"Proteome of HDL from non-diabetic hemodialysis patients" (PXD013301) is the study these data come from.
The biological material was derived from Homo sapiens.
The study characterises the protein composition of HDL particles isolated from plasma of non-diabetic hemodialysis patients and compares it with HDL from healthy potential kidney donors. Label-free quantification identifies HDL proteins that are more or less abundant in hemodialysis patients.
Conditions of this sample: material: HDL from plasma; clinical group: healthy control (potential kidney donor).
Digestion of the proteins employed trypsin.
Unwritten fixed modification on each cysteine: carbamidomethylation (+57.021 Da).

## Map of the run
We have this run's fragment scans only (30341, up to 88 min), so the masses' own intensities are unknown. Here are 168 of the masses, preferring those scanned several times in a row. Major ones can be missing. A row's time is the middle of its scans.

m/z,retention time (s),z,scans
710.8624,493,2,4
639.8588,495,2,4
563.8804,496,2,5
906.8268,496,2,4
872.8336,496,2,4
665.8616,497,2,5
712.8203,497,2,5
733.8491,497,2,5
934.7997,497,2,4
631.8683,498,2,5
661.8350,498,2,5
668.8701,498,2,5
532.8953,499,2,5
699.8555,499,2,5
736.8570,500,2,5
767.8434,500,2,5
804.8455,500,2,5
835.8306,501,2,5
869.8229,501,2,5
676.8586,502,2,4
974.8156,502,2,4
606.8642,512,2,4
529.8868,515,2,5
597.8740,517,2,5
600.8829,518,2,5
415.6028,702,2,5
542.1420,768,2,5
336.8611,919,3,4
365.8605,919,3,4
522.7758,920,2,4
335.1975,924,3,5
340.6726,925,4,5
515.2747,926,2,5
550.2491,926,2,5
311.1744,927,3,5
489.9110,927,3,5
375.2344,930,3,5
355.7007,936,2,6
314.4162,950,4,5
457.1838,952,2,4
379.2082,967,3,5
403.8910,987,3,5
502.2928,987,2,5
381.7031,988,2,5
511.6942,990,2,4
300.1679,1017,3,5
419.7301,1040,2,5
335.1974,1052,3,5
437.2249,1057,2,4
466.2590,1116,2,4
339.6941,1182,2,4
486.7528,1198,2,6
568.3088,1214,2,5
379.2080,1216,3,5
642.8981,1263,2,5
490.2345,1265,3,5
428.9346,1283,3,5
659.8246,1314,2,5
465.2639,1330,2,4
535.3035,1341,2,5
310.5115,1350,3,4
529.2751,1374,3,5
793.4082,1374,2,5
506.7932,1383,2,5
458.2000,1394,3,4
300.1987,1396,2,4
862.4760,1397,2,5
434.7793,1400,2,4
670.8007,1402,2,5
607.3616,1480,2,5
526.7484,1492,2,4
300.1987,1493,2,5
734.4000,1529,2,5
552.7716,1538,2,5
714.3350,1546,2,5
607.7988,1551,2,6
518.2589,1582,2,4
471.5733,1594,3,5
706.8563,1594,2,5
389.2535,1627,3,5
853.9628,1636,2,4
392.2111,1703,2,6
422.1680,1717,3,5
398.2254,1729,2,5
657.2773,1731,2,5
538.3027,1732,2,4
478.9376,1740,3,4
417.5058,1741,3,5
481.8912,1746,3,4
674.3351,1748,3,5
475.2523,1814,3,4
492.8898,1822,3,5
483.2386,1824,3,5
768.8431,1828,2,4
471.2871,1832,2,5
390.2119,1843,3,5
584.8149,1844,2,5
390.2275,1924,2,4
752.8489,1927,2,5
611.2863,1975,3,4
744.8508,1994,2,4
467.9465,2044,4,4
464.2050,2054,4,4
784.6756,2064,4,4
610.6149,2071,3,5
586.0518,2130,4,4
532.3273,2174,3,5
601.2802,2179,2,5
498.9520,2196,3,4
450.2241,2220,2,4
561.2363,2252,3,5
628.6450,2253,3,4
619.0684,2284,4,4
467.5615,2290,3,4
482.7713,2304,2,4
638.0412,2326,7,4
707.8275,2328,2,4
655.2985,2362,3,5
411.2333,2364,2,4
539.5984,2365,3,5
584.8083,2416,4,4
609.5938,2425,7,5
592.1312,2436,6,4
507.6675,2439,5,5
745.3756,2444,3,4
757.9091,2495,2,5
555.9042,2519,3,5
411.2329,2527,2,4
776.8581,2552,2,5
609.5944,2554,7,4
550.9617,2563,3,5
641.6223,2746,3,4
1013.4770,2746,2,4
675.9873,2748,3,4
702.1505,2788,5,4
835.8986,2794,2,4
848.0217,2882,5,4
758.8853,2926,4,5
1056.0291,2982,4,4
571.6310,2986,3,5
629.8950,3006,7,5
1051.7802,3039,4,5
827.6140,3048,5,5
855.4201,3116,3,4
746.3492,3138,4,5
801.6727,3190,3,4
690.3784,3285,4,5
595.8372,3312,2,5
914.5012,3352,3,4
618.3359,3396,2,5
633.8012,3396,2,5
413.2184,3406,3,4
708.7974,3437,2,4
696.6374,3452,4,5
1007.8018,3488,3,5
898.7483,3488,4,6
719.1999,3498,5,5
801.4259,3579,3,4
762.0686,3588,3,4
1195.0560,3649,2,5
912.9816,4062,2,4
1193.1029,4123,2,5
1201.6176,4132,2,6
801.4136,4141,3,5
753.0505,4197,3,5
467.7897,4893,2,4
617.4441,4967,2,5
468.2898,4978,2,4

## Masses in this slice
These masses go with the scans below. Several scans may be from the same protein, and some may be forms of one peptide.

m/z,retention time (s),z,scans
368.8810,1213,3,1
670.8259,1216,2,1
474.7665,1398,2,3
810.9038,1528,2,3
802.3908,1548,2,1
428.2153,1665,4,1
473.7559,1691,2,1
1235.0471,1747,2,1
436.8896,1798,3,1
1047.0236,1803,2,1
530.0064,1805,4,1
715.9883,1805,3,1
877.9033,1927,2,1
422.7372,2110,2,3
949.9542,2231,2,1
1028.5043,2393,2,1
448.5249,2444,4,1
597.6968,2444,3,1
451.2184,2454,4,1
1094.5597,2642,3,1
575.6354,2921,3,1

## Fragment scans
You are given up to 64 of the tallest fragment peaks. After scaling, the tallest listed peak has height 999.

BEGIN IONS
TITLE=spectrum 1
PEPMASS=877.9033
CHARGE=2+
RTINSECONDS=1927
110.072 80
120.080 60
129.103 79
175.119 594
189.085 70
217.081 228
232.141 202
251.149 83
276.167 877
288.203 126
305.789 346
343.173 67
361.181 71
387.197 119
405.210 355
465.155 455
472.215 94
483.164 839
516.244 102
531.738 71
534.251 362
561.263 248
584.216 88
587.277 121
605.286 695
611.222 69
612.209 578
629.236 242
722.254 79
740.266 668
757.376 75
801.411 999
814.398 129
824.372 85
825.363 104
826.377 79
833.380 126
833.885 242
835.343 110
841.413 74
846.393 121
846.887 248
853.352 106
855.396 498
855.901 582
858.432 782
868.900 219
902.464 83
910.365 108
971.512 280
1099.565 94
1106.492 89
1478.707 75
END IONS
Matched peaks:
y(1) 175.119
y(2) 276.167
y(3) 405.210
y(4) 534.251
y(5) 605.286
y(7) 801.411
y(8) 902.464
b(2) 217.081
b(4) 483.164
b(5) 612.209
b(6) 740.266
b(7) 853.352
y(3)-H2O 387.197
y(4)-H2O 516.244
y(5)-H2O 587.277
b(4)-H2O 465.155
b(6)-H2O 722.254
b(7)-H2O 835.343
a(2) 189.085
a(5) 584.216
parent-H2O++ 868.900
Best match: SELEEQLTPVAEETR plus an aluminium ion in place of three protons (+23.958 Da), site not determined, 90%

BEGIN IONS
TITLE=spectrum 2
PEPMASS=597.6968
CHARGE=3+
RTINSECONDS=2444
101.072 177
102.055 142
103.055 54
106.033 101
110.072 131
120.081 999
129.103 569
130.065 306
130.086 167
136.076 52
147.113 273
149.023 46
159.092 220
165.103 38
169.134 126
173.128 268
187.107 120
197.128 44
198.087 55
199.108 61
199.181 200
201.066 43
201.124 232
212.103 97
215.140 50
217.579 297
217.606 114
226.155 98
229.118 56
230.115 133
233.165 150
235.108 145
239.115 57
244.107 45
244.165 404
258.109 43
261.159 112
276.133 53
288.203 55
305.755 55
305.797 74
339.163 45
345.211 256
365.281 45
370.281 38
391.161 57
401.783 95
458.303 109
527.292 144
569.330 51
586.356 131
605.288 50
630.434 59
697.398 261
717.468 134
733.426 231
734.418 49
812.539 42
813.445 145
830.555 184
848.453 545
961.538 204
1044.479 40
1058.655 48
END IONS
Matched peaks:
y(1) 147.113
y(2) 244.165
y(3) 345.211
y(5) 586.356
y(6) 733.426
y(7) 848.453
y(8) 961.538
b(2)++ 129.103
b(3) 370.281
b(5) 630.434
b(6) 717.468
b(7) 830.555
b(9) 1058.655
y(1)-NH3 130.086
y(2)-H2O 226.155
y(5)-NH3 569.330
b(7)-H2O 812.539
internal LS-CO 173.128
internal IT-H2O 197.128
internal TP 199.108
internal LS 201.124
internal IT 215.140
internal LD 229.118
internal LF-CO 233.165
internal LF 261.159
internal FQ 276.133
internal DFQ 391.161
Q immonium 101.072
F immonium 120.081
Best match: KKLFLSLLDFQITPK, 99%

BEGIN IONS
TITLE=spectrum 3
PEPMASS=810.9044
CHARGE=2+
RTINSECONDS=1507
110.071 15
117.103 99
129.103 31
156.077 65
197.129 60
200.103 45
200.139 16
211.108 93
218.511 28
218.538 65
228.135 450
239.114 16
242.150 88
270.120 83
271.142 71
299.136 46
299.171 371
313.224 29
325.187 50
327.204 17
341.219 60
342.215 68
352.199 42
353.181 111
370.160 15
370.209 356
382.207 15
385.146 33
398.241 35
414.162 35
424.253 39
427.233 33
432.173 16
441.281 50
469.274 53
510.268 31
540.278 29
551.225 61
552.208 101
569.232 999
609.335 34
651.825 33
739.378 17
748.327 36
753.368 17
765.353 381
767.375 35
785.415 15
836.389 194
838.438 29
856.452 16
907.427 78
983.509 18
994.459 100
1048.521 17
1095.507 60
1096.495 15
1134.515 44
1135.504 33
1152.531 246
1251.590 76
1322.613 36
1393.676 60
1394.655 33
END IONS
Matched peaks:
y(1) 156.077
y(2) 270.120
y(3) 385.146
y(5) 569.232
y(7) 765.353
y(8) 836.389
y(9) 907.427
y(10) 994.459
y(11) 1095.507
y(12) 1152.531
y(13) 1251.590
y(15) 1393.676
b(2) 228.135
b(3) 299.171
b(4) 370.209
b(5) 469.274
b(9) 785.415
b(10) 856.452
y(5)-H2O 551.225
y(5)-NH3 552.208
y(7)-NH3 748.327
y(12)-H2O 1134.515
y(12)-NH3 1135.504
b(2)-NH3 211.108
b(4)-H2O 352.199
b(4)-NH3 353.181
b(7)-H2O 609.335
b(10)-H2O 838.438
a(2) 200.139
a(4) 342.215
a(5) 441.281
internal PV 197.129
internal QA 200.103
internal AAV 242.150
internal QAA 271.142
internal PSDN 414.162
H immonium 110.071
Best match: VQAAVGTSAAPVPSDNH, 99%

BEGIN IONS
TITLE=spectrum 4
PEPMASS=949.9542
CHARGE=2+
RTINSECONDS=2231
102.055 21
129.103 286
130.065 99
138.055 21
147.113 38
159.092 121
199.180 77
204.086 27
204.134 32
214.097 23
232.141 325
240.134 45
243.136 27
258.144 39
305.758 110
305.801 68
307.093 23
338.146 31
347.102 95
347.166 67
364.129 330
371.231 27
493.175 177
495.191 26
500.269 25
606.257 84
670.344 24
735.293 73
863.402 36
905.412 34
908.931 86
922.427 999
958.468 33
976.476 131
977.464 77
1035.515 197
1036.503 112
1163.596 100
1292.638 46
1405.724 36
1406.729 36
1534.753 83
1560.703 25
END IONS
Matched peaks:
y(8) 922.427
y(9) 1035.515
b(2) 258.144
b(7) 863.402
b(8) 976.476
y(8)-NH3 905.412
b(2)-H2O 240.134
b(8)-H2O 958.468
E immonium 102.055
Best match: KEDFNQTLTSNEQTSR with an M+1 precursor, 60%

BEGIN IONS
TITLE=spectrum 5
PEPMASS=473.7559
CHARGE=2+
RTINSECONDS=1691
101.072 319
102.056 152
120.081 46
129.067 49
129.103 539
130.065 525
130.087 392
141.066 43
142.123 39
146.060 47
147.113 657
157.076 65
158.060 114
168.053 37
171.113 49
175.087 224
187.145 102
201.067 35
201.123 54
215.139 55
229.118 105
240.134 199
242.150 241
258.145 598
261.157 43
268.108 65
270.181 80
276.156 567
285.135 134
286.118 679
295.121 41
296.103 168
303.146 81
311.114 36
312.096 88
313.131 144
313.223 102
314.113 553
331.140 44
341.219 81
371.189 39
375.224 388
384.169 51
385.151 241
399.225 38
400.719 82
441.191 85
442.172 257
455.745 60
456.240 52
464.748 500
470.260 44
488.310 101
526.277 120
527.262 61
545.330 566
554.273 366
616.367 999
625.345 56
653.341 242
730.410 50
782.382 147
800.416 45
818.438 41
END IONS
Matched peaks:
y(1) 147.113
y(2) 276.156
y(3) 375.224
y(4) 488.310
y(5) 545.330
y(6) 616.367
y(7) 818.438
b(2) 331.140
y(1)-H2O 129.103
y(1)-NH3 130.087
y(2)-H2O 258.145
y(7)-H2O++ 400.719
b(2)-H2O 313.131
b(2)-NH3 314.113
b(3)-H2O 384.169
b(3)-NH3 385.151
b(4)-H2O 441.191
b(4)-NH3 442.172
b(5)-H2O 554.273
b(6)-H2O 653.341
b(7)-H2O 782.382
a(1) 101.072
a(2) 303.146
parent-H2O++ 464.748
internal AG 129.067
internal GL 171.113
internal VE-CO 201.123
internal VE 229.118
internal AGL 242.150
internal GLV 270.181
internal AGLV 341.219
internal GLVE 399.225
E immonium 102.056
Best match: QW[+15.9949]AGLVEK, 90%

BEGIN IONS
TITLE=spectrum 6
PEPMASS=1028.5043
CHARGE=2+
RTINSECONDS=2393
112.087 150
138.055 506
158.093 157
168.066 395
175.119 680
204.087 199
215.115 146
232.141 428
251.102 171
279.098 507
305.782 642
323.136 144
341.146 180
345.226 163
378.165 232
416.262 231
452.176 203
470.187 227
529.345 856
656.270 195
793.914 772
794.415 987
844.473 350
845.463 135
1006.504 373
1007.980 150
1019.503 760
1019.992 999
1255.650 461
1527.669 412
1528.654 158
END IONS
Matched peaks:
y(1) 175.119
y(2) 232.141
y(3) 345.226
y(4) 416.262
y(5) 529.345
y(7) 844.473
y(13)++ 793.914
b(3) 341.146
b(4) 470.187
b(5) 656.270
b(12) 1527.669
y(1)-NH3 158.093
y(2)-NH3 215.115
y(11)-NH3 1255.650
b(3)-H2O 323.136
b(4)-H2O 452.176
parent-H2O++ 1019.503
parent-NH3++ 1019.992
R-NH3 immonium 112.087
y(13)++ M+1 794.415
Best match: [-17.0265]-QQTEWQSGQRWELALGR, 99%

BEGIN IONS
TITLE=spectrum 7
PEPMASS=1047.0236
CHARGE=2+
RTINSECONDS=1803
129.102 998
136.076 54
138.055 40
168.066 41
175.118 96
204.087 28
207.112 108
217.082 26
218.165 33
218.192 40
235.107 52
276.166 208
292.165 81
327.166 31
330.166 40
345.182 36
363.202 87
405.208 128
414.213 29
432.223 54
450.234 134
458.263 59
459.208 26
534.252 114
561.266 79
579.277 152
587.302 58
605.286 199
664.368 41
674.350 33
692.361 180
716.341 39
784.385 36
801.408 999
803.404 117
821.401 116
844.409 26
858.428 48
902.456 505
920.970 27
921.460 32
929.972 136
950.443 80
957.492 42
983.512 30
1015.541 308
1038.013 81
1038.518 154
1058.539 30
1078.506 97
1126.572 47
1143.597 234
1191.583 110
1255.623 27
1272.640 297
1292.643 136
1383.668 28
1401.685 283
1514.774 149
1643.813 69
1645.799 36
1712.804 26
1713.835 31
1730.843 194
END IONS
Compared with scan 1, the neutral mass is about 338.24 Da heavier. Shared peaks include scan 1's y(1), y(2), y(3), y(4), y(5), y(7) and y(8). Moved by the same mass: that scan's b(4) to 821.401 (b(7) here), b(5) to 950.443 (b(8) here), b(6) to 1078.506 (b(9) here), b(7) to 1191.583 (b(10) here).
Matched peaks:
y(1) 175.118
y(2) 276.166
y(3) 405.208
y(4) 534.252
y(5) 605.286
y(7) 801.408
y(8) 902.456
y(9) 1015.541
y(10) 1143.597
y(11) 1272.640
y(12) 1401.685
y(13) 1514.774
y(14) 1643.813
y(15) 1730.843
y(16)++ 929.972
b(2) 235.107
b(3) 363.202
b(4) 450.234
b(5) 579.277
b(6) 692.361
b(7) 821.401
b(8) 950.443
b(9) 1078.506
b(10) 1191.583
b(11) 1292.643
y(7)-NH3 784.385
y(10)-NH3 1126.572
y(11)-NH3 1255.623
y(12)-H2O 1383.668
y(16)-H2O++ 920.970
y(16)-NH3++ 921.460
b(4)-H2O 432.223
b(5)-H2O 561.266
b(6)-H2O 674.350
a(2) 207.112
a(6) 664.368
parent-H2O++ 1038.013
parent-NH3++ 1038.518
internal SE 217.082
internal YK 292.165
internal SEL 330.166
internal KSEL 458.263
internal SELE 459.208
Y immonium 136.076
Best match: AYKSELEEQLTPVAEETR, 99%

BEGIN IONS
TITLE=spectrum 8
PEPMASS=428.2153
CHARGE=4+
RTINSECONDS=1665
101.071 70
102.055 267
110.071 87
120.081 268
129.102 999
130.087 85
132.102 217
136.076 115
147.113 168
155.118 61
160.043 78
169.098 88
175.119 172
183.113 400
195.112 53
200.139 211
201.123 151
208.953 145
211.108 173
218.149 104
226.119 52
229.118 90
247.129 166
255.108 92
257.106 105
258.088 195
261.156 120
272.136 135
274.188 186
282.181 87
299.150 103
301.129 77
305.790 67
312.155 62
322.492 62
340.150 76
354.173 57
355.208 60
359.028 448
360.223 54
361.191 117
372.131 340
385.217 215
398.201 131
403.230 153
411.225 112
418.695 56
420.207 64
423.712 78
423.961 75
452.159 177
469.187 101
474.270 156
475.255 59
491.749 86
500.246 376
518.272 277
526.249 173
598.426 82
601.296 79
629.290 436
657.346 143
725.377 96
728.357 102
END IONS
Matched peaks: none made
Best match: no confident match

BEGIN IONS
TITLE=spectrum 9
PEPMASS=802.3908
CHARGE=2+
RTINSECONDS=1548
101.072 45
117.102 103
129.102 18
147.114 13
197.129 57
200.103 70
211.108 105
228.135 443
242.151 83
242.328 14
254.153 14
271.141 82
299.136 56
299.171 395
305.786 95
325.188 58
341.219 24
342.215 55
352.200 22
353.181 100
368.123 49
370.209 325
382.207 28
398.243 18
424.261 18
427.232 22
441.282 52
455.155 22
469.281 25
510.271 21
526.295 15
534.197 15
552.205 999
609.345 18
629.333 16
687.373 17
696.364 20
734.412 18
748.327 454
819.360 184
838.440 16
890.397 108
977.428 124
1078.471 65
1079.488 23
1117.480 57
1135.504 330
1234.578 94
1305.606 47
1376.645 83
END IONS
Relative to scan 3, this peptide measures about 17.03 Da lighter. Recurring here: that scan's b(2), b(3), b(4) and b(5). Shifted by that mass: that scan's y(3) to 368.123, y(5) to 552.205, y(7) to 748.327, y(8) to 819.360, y(9) to 890.397.
Matched peaks:
y(3) 368.123
y(4) 455.155
y(5) 552.205
y(7) 748.327
y(8) 819.360
y(9) 890.397
y(10) 977.428
y(11) 1078.471
y(12) 1135.504
y(13) 1234.578
y(14) 1305.606
y(15) 1376.645
b(2) 228.135
b(3) 299.171
b(4) 370.209
b(5) 469.281
b(6) 526.295
y(5)-H2O 534.197
y(12)-H2O 1117.480
b(2)-NH3 211.108
b(4)-H2O 352.200
b(4)-NH3 353.181
b(7)-H2O 609.345
b(8)-H2O 696.364
b(10)-H2O 838.440
a(4) 342.215
a(5) 441.282
internal PV 197.129
internal QA 200.103
internal AAV 242.151
internal QAA 271.141
Q immonium 101.072
Best match: VQAAVGTSAAPVPSDN[-17.0265]H, 70%

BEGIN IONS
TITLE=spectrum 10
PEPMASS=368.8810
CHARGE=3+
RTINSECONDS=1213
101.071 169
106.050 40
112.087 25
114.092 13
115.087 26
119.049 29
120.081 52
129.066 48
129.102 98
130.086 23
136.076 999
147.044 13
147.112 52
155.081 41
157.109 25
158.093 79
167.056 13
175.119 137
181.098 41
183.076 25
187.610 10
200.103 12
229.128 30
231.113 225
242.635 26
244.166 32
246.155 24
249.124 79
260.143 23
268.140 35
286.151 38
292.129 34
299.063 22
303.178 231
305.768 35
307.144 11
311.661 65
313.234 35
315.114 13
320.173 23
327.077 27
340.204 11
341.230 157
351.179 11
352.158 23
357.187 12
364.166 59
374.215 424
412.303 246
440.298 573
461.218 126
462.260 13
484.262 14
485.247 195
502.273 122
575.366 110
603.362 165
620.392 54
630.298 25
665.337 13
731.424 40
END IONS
Matched peaks:
y(1) 175.119
y(2) 246.155
y(3) 303.178
y(4) 374.215
y(4)++ 187.610
y(5) 502.273
y(6) 665.337
b(3) 341.230
b(4) 440.298
b(5) 603.362
b(6) 731.424
y(1)-H2O 157.109
y(1)-NH3 158.093
y(2)-NH3 229.128
y(3)-NH3 286.151
y(4)-NH3 357.187
y(5)-NH3 485.247
a(3) 313.234
a(4) 412.303
a(5) 575.366
internal AG 129.066
internal QA 200.103
internal YQ 292.129
Q immonium 101.071
R-NH3 immonium 112.087
Y immonium 136.076
Best match: RLAVYQAGAR, 99%

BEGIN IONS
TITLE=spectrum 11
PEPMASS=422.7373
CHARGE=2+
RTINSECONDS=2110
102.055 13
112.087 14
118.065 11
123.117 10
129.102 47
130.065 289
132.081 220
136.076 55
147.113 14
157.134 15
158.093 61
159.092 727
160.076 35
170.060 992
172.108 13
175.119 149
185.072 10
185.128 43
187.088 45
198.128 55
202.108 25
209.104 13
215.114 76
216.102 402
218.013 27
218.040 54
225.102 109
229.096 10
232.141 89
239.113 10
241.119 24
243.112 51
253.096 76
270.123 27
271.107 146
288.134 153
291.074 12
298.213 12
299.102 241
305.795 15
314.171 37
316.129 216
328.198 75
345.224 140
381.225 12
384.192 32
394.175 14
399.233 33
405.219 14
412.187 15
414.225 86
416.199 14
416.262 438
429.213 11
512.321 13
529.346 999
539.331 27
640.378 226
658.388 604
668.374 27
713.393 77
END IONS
Relative to scan 6, the neutral mass is about 1211.53 Da lighter. Recurring here: scan 6's y(1), y(2), y(3), y(4) and y(5). Moved by the same mass: scan 6's b(12) to 316.129 (b(2) here).
Matched peaks:
y(1) 175.119
y(2) 232.141
y(3) 345.224
y(4) 416.262
y(5) 529.346
y(6) 658.388
b(2) 316.129
b(3) 429.213
y(1)-NH3 158.093
y(2)-NH3 215.114
y(3)-NH3 328.198
y(4)-NH3 399.233
y(5)-NH3 512.321
y(6)-H2O 640.378
a(2) 288.134
parent-NH3++ 414.225
internal LA-CO 157.134
internal LA 185.128
internal LAL 298.213
internal ELA 314.171
E immonium 102.055
R-NH3 immonium 112.087
W immonium 159.092
Best match: WELALGR, 99%

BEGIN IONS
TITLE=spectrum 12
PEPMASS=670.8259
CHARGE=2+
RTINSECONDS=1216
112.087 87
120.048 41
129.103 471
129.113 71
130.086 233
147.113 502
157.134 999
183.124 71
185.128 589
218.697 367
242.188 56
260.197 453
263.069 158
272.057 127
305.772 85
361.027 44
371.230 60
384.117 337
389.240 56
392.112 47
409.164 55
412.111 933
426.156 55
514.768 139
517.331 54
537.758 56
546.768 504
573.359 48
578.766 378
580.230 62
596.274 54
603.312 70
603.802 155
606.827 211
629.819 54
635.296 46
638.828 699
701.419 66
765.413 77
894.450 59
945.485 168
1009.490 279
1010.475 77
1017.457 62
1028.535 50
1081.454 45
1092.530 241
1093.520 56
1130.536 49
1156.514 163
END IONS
Matched peaks:
y(1) 147.113
y(2) 260.197
y(3) 389.240
y(4) 517.331
y(6) 765.413
y(7) 894.450
y(8) 1009.490
y(9) 1156.514
y(9)++ 578.766
y(10)++ 635.296
b(2) 185.128
b(9) 1081.454
y(1)-H2O 129.103
y(1)-NH3 130.086
y(2)-H2O 242.188
y(3)-H2O 371.230
y(6)-CH4SO 701.419
y(8)-CH4SO 945.485
y(9)-CH4SO 1092.530
y(9)-CH4SO++ 546.768
b(9)-CH4SO 1017.457
b(10)-CH4SO 1130.536
a(2) 157.134
parent-CH4SO++ 638.828
internal M[+15.9949]D 263.069
internal M[+15.9949]DE 392.112
Best match: ALM[+15.9949]DETM[+15.9949]KELK, 99%

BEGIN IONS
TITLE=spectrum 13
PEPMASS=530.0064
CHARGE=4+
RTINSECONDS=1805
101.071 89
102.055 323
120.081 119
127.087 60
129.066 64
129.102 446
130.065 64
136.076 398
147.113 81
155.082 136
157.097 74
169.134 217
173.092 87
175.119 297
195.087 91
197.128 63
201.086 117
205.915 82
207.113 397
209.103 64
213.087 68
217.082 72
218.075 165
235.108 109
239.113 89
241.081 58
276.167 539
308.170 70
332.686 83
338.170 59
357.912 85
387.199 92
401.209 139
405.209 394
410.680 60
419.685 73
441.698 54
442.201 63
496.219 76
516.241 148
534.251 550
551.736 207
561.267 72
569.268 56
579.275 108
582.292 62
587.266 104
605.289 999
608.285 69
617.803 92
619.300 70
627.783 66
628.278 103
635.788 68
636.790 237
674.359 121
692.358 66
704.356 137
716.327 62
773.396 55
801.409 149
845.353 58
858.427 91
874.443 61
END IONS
Compared with scan 7, the neutral mass is about 23.96 Da heavier. The peaks in common include that scan's b(5), b(6), y(1), y(2), y(3), y(4), y(5) and y(7).
Matched peaks:
y(1) 175.119
y(2) 276.167
y(3) 405.209
y(4) 534.251
y(5) 605.289
y(6) 704.356
y(7) 801.409
y(7)++ 401.209
b(2) 235.108
b(5) 579.275
b(6) 692.358
b(9)++ 551.736
b(10)++ 608.285
y(3)-H2O 387.199
y(4)-H2O 516.241
b(5)-H2O 561.267
b(6)-H2O 674.359
b(6)-NH3++ 338.170
a(2) 207.113
internal PV-CO 169.134
internal AE-CO 173.092
internal PV 197.128
internal AE 201.086
internal SE 217.082
Q immonium 101.071
E immonium 102.055
Y immonium 136.076
Best match: AYKSELEEQLTPVAEETR with an aluminium ion in place of three protons (+23.958 Da) (unlocalised), 90%

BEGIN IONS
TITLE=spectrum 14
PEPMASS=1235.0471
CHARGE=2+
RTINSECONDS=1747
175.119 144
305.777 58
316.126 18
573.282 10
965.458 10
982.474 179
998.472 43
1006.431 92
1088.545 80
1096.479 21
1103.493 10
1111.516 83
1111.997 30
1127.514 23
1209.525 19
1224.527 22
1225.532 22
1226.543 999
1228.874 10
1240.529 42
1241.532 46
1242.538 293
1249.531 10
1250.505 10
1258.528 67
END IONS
Matched peaks: none made
Best match: unknown

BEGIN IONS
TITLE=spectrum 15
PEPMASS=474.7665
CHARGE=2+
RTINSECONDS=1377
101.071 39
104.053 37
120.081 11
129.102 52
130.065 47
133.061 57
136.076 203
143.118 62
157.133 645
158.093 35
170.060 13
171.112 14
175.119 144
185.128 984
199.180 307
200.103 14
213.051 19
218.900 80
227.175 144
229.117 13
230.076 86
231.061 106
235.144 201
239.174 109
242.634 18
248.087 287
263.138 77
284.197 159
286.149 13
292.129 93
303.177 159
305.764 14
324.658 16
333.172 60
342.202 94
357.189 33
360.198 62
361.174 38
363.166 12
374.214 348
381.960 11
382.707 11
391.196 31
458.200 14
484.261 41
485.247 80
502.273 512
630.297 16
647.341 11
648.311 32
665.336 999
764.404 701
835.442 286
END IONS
Relative to scan 10, the neutral mass is about 156.10 Da lighter. Recurring here: that scan's y(1), y(3), y(4), y(5) and y(6). Moved by the same mass: scan 10's b(3) to 185.128 (b(2) here), b(4) to 284.197 (b(3) here).
Matched peaks:
y(1) 175.119
y(3) 303.177
y(4) 374.214
y(5) 502.273
y(6) 665.336
y(6)++ 333.172
y(7) 764.404
y(7)++ 382.707
y(8) 835.442
b(2) 185.128
b(3) 284.197
y(1)-NH3 158.093
y(3)-NH3 286.149
y(4)-NH3 357.189
y(5)-NH3 485.247
y(6)-NH3 648.311
y(6)-NH3++ 324.658
a(2) 157.133
internal AV-CO 143.118
internal AV 171.112
internal QA 200.103
internal VY-CO 235.144
internal VY 263.138
internal YQ 292.129
internal YQA 363.166
internal VYQ 391.196
Q immonium 101.071
Y immonium 136.076
Best match: LAVYQAGAR, 99%

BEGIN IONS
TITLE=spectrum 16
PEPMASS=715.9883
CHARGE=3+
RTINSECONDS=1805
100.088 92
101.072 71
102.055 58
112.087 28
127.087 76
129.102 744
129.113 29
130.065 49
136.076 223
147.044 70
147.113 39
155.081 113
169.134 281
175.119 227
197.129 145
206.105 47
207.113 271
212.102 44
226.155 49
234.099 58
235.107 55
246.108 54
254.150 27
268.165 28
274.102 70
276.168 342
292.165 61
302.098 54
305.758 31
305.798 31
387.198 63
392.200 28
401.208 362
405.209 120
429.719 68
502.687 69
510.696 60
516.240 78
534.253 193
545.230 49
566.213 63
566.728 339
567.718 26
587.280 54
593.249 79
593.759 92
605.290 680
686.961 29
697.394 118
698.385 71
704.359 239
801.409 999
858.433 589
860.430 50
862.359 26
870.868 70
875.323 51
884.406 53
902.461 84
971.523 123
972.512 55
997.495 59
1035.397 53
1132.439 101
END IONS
Compared with scan 7, the neutral mass is about 52.91 Da heavier. Shared peaks include that scan's b(2), y(1), y(2), y(3), y(4), y(5), y(7) and y(8).
Matched peaks:
y(1) 175.119
y(2) 276.168
y(3) 405.209
y(4) 534.253
y(5) 605.290
y(6) 704.359
y(7) 801.409
y(7)++ 401.208
y(8) 902.461
b(2) 235.107
b(9)++ 566.213
y(3)-H2O 387.198
y(4)-H2O 516.240
y(5)-H2O 587.280
y(7)-H2O++ 392.200
a(2) 207.113
internal PV-CO 169.134
internal PV 197.129
internal PVA 268.165
internal YK 292.165
Q immonium 101.072
E immonium 102.055
R-NH3 immonium 112.087
R immonium 129.113
Y immonium 136.076
Best match: AYKSELEEQLTPVAEETR and an iron(III) ion in place of three protons (+52.911 Da), position not fixed by the fragments, 90%

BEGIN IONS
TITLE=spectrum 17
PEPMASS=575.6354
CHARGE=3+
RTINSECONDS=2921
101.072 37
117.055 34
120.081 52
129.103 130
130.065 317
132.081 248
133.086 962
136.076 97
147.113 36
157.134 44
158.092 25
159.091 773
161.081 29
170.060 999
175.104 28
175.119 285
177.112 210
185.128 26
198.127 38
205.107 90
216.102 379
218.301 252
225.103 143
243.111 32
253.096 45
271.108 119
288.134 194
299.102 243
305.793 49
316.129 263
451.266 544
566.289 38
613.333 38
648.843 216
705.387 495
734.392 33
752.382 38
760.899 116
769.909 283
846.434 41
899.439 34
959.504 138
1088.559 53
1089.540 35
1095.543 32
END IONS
Matched peaks:
y(1) 175.119
y(3) 451.266
y(4) 566.289
y(6) 899.439
y(10)++ 648.843
y(11)++ 705.387
y(12)++ 769.909
b(2) 316.129
b(5) 613.333
y(1)-NH3 158.092
y(8)-NH3 1095.543
y(12)-H2O++ 760.899
a(2) 288.134
internal LA-CO 157.134
internal LA 185.128
F immonium 120.081
Y immonium 136.076
W immonium 159.091
Best match: WELALGRFWDYLR, 99%

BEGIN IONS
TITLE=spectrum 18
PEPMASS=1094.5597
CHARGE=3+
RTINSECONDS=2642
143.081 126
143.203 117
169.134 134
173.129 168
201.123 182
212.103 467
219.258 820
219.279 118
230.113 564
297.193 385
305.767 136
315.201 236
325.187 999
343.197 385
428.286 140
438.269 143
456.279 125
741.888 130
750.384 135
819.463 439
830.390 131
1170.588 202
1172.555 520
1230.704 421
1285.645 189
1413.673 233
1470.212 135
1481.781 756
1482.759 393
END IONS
Matched peaks:
y(6) 750.384
y(10) 1172.555
y(11) 1285.645
y(13) 1481.781
y(27)++ 1413.673
y(28)++ 1470.212
b(2) 143.081
b(3) 230.113
b(4) 343.197
b(5) 456.279
b(9) 830.390
b(3)-H2O 212.103
b(4)-H2O 325.187
b(5)-H2O 438.269
a(4) 315.201
a(5) 428.286
internal SI-CO 173.129
internal SI 201.123
Best match: AASILSDGDIGVDISLTGDPVITASYLESHHK, 90%

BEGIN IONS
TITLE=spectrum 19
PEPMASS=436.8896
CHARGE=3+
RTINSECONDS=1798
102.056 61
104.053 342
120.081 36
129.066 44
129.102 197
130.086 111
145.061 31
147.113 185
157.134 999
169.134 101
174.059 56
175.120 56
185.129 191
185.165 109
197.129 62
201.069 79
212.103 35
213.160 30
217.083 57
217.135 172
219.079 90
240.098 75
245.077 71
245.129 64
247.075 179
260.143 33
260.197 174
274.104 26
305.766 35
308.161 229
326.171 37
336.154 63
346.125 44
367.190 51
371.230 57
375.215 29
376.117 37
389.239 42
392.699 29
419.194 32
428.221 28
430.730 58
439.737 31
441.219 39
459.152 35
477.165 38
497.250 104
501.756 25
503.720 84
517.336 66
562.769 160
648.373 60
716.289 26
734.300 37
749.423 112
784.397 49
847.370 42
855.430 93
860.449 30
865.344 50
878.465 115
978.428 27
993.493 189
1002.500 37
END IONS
Against scan 12, the neutral mass is about 31.99 Da lighter. The peaks in common include scan 12's b(2), y(1), y(2), y(3) and y(4). Shifted by that mass, divided by the ion's charge: that scan's y(9)++ to 562.769.
Matched peaks:
y(1) 147.113
y(2) 260.197
y(3) 389.239
y(4) 517.336
y(5) 648.373
y(6) 749.423
y(6)++ 375.215
y(7) 878.465
y(7)++ 439.737
y(8) 993.493
y(8)++ 497.250
y(9)++ 562.769
b(2) 185.129
y(1)-H2O 129.102
y(1)-NH3 130.086
y(3)-H2O 371.230
y(7)-H2O 860.449
y(7)-H2O++ 430.730
a(2) 157.134
internal DE-CO 217.083
internal MD-CO 219.079
internal DE 245.077
internal MD 247.075
internal MK 260.143
internal DET 346.125
internal MDE 376.117
internal MDET 477.165
E immonium 102.056
M immonium 104.053
Best match: ALMDETMKELK, 99%

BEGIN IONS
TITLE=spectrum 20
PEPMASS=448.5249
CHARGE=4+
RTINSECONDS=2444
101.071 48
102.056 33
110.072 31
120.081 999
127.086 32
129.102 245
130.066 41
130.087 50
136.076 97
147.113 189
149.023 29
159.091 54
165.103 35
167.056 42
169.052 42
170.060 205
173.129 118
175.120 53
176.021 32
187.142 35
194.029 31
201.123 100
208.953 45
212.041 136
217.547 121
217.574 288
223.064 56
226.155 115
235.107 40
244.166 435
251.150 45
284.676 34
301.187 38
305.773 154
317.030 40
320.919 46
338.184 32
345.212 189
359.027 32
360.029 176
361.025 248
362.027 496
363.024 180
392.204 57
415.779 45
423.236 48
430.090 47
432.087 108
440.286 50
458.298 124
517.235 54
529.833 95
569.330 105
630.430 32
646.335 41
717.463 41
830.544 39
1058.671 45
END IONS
Same neutral mass as scan 2, at another charge and at about the same time. Shared peaks include that scan's b(2)++, b(5), b(6), b(7), b(9), y(1), y(2) and y(3).
Matched peaks:
y(1) 147.113
y(2) 244.166
y(3) 345.212
y(4) 458.298
b(2)++ 129.102
b(5) 630.430
b(6) 717.463
b(7) 830.544
b(7)++ 415.779
b(9) 1058.671
b(9)++ 529.833
y(1)-NH3 130.087
y(2)-H2O 226.155
y(4)-H2O 440.286
y(5)-NH3 569.330
y(5)-H2O++ 284.676
internal LS-CO 173.129
internal LS 201.123
Q immonium 101.071
F immonium 120.081
Best match: KKLFLSLLDFQITPK, 99%

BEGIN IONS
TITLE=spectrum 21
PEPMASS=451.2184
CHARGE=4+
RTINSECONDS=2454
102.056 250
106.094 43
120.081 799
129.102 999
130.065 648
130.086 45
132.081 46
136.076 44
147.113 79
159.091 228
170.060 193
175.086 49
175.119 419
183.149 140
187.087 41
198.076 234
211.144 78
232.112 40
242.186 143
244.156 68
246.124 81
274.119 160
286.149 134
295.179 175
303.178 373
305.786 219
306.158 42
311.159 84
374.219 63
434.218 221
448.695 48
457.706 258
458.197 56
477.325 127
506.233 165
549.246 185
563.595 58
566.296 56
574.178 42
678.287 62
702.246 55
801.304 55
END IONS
Matched peaks:
y(1) 175.119
y(2) 303.178
y(3) 434.218
y(4) 549.246
y(5) 702.246
y(7)++ 457.706
y(8)++ 506.233
y(13)+++ 563.595
b(2) 242.186
y(2)-NH3 286.149
y(7)-H2O++ 448.695
internal PL-CO 183.149
internal PL 211.144
internal SW-CO 246.124
internal SW 274.119
E immonium 102.056
F immonium 120.081
W immonium 159.091
Best match: LKSWFEPLVEDMQR + an aluminium ion in place of three protons (+23.958 Da) (site open), 90%

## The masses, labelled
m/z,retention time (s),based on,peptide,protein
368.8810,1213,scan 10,RLAVYQAGAR,APOE
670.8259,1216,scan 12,ALM[+15.9949]DETM[+15.9949]KELK,APOE
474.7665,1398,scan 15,LAVYQAGAR,APOE
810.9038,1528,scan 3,VQAAVGTSAAPVPSDNH,APOE
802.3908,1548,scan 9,VQAAVGTSAAPVPSDN[-17.0265]H (uncertain),"APOE, if the peptide is right"
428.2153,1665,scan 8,unknown,-
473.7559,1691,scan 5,QW[+15.9949]AGLVEK,APOE
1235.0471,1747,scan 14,unknown,-
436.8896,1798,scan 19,ALMDETMKELK,APOE
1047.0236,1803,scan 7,AYKSELEEQLTPVAEETR,APOE
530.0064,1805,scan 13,AYKSELEEQLTPVAEETR with an aluminium ion in place of three protons (+23.958 Da) (unlocalised),APOE
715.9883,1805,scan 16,"AYKSELEEQLTPVAEETR, carrying an iron(III) ion in place of three protons (+52.911 Da) at an undetermined site",APOE
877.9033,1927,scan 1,SELEEQLTPVAEETR + an aluminium ion in place of three protons (+23.958 Da) (site open),APOE
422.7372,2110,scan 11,WELALGR,APOE
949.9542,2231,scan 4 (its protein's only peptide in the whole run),KEDFNQTLTSNEQTSR with an M+1 precursor (uncertain),"TMEM26, if the peptide is right (rests on one peptide)"
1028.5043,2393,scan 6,[-17.0265]-QQTEWQSGQRWELALGR,APOE
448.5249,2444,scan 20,KKLFLSLLDFQITPK,CETP
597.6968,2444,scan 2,KKLFLSLLDFQITPK,CETP
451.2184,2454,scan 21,"LKSWFEPLVEDMQR plus an aluminium ion in place of three protons (+23.958 Da), site not determined",APOE
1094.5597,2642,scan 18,AASILSDGDIGVDISLTGDPVITASYLESHHK,CETP
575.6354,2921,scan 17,WELALGRFWDYLR,APOE

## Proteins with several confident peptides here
- Scans 1, 3, 5, 6, 7, 10, 11, 12, 13, 15, 16, 17, 19 and 21: 11 peptides of Apolipoprotein E (APOE, P02649). These scans cover residues 34-56, 80-108, 176-185 and 279-317 of its 317 residues. Scan 9 may belong here too.
- Scans 2, 18 and 20: 2 peptides of Cholesteryl ester transfer protein (CETP, P11597). These scans cover residues 219-250 and 395-409 of its 493 residues.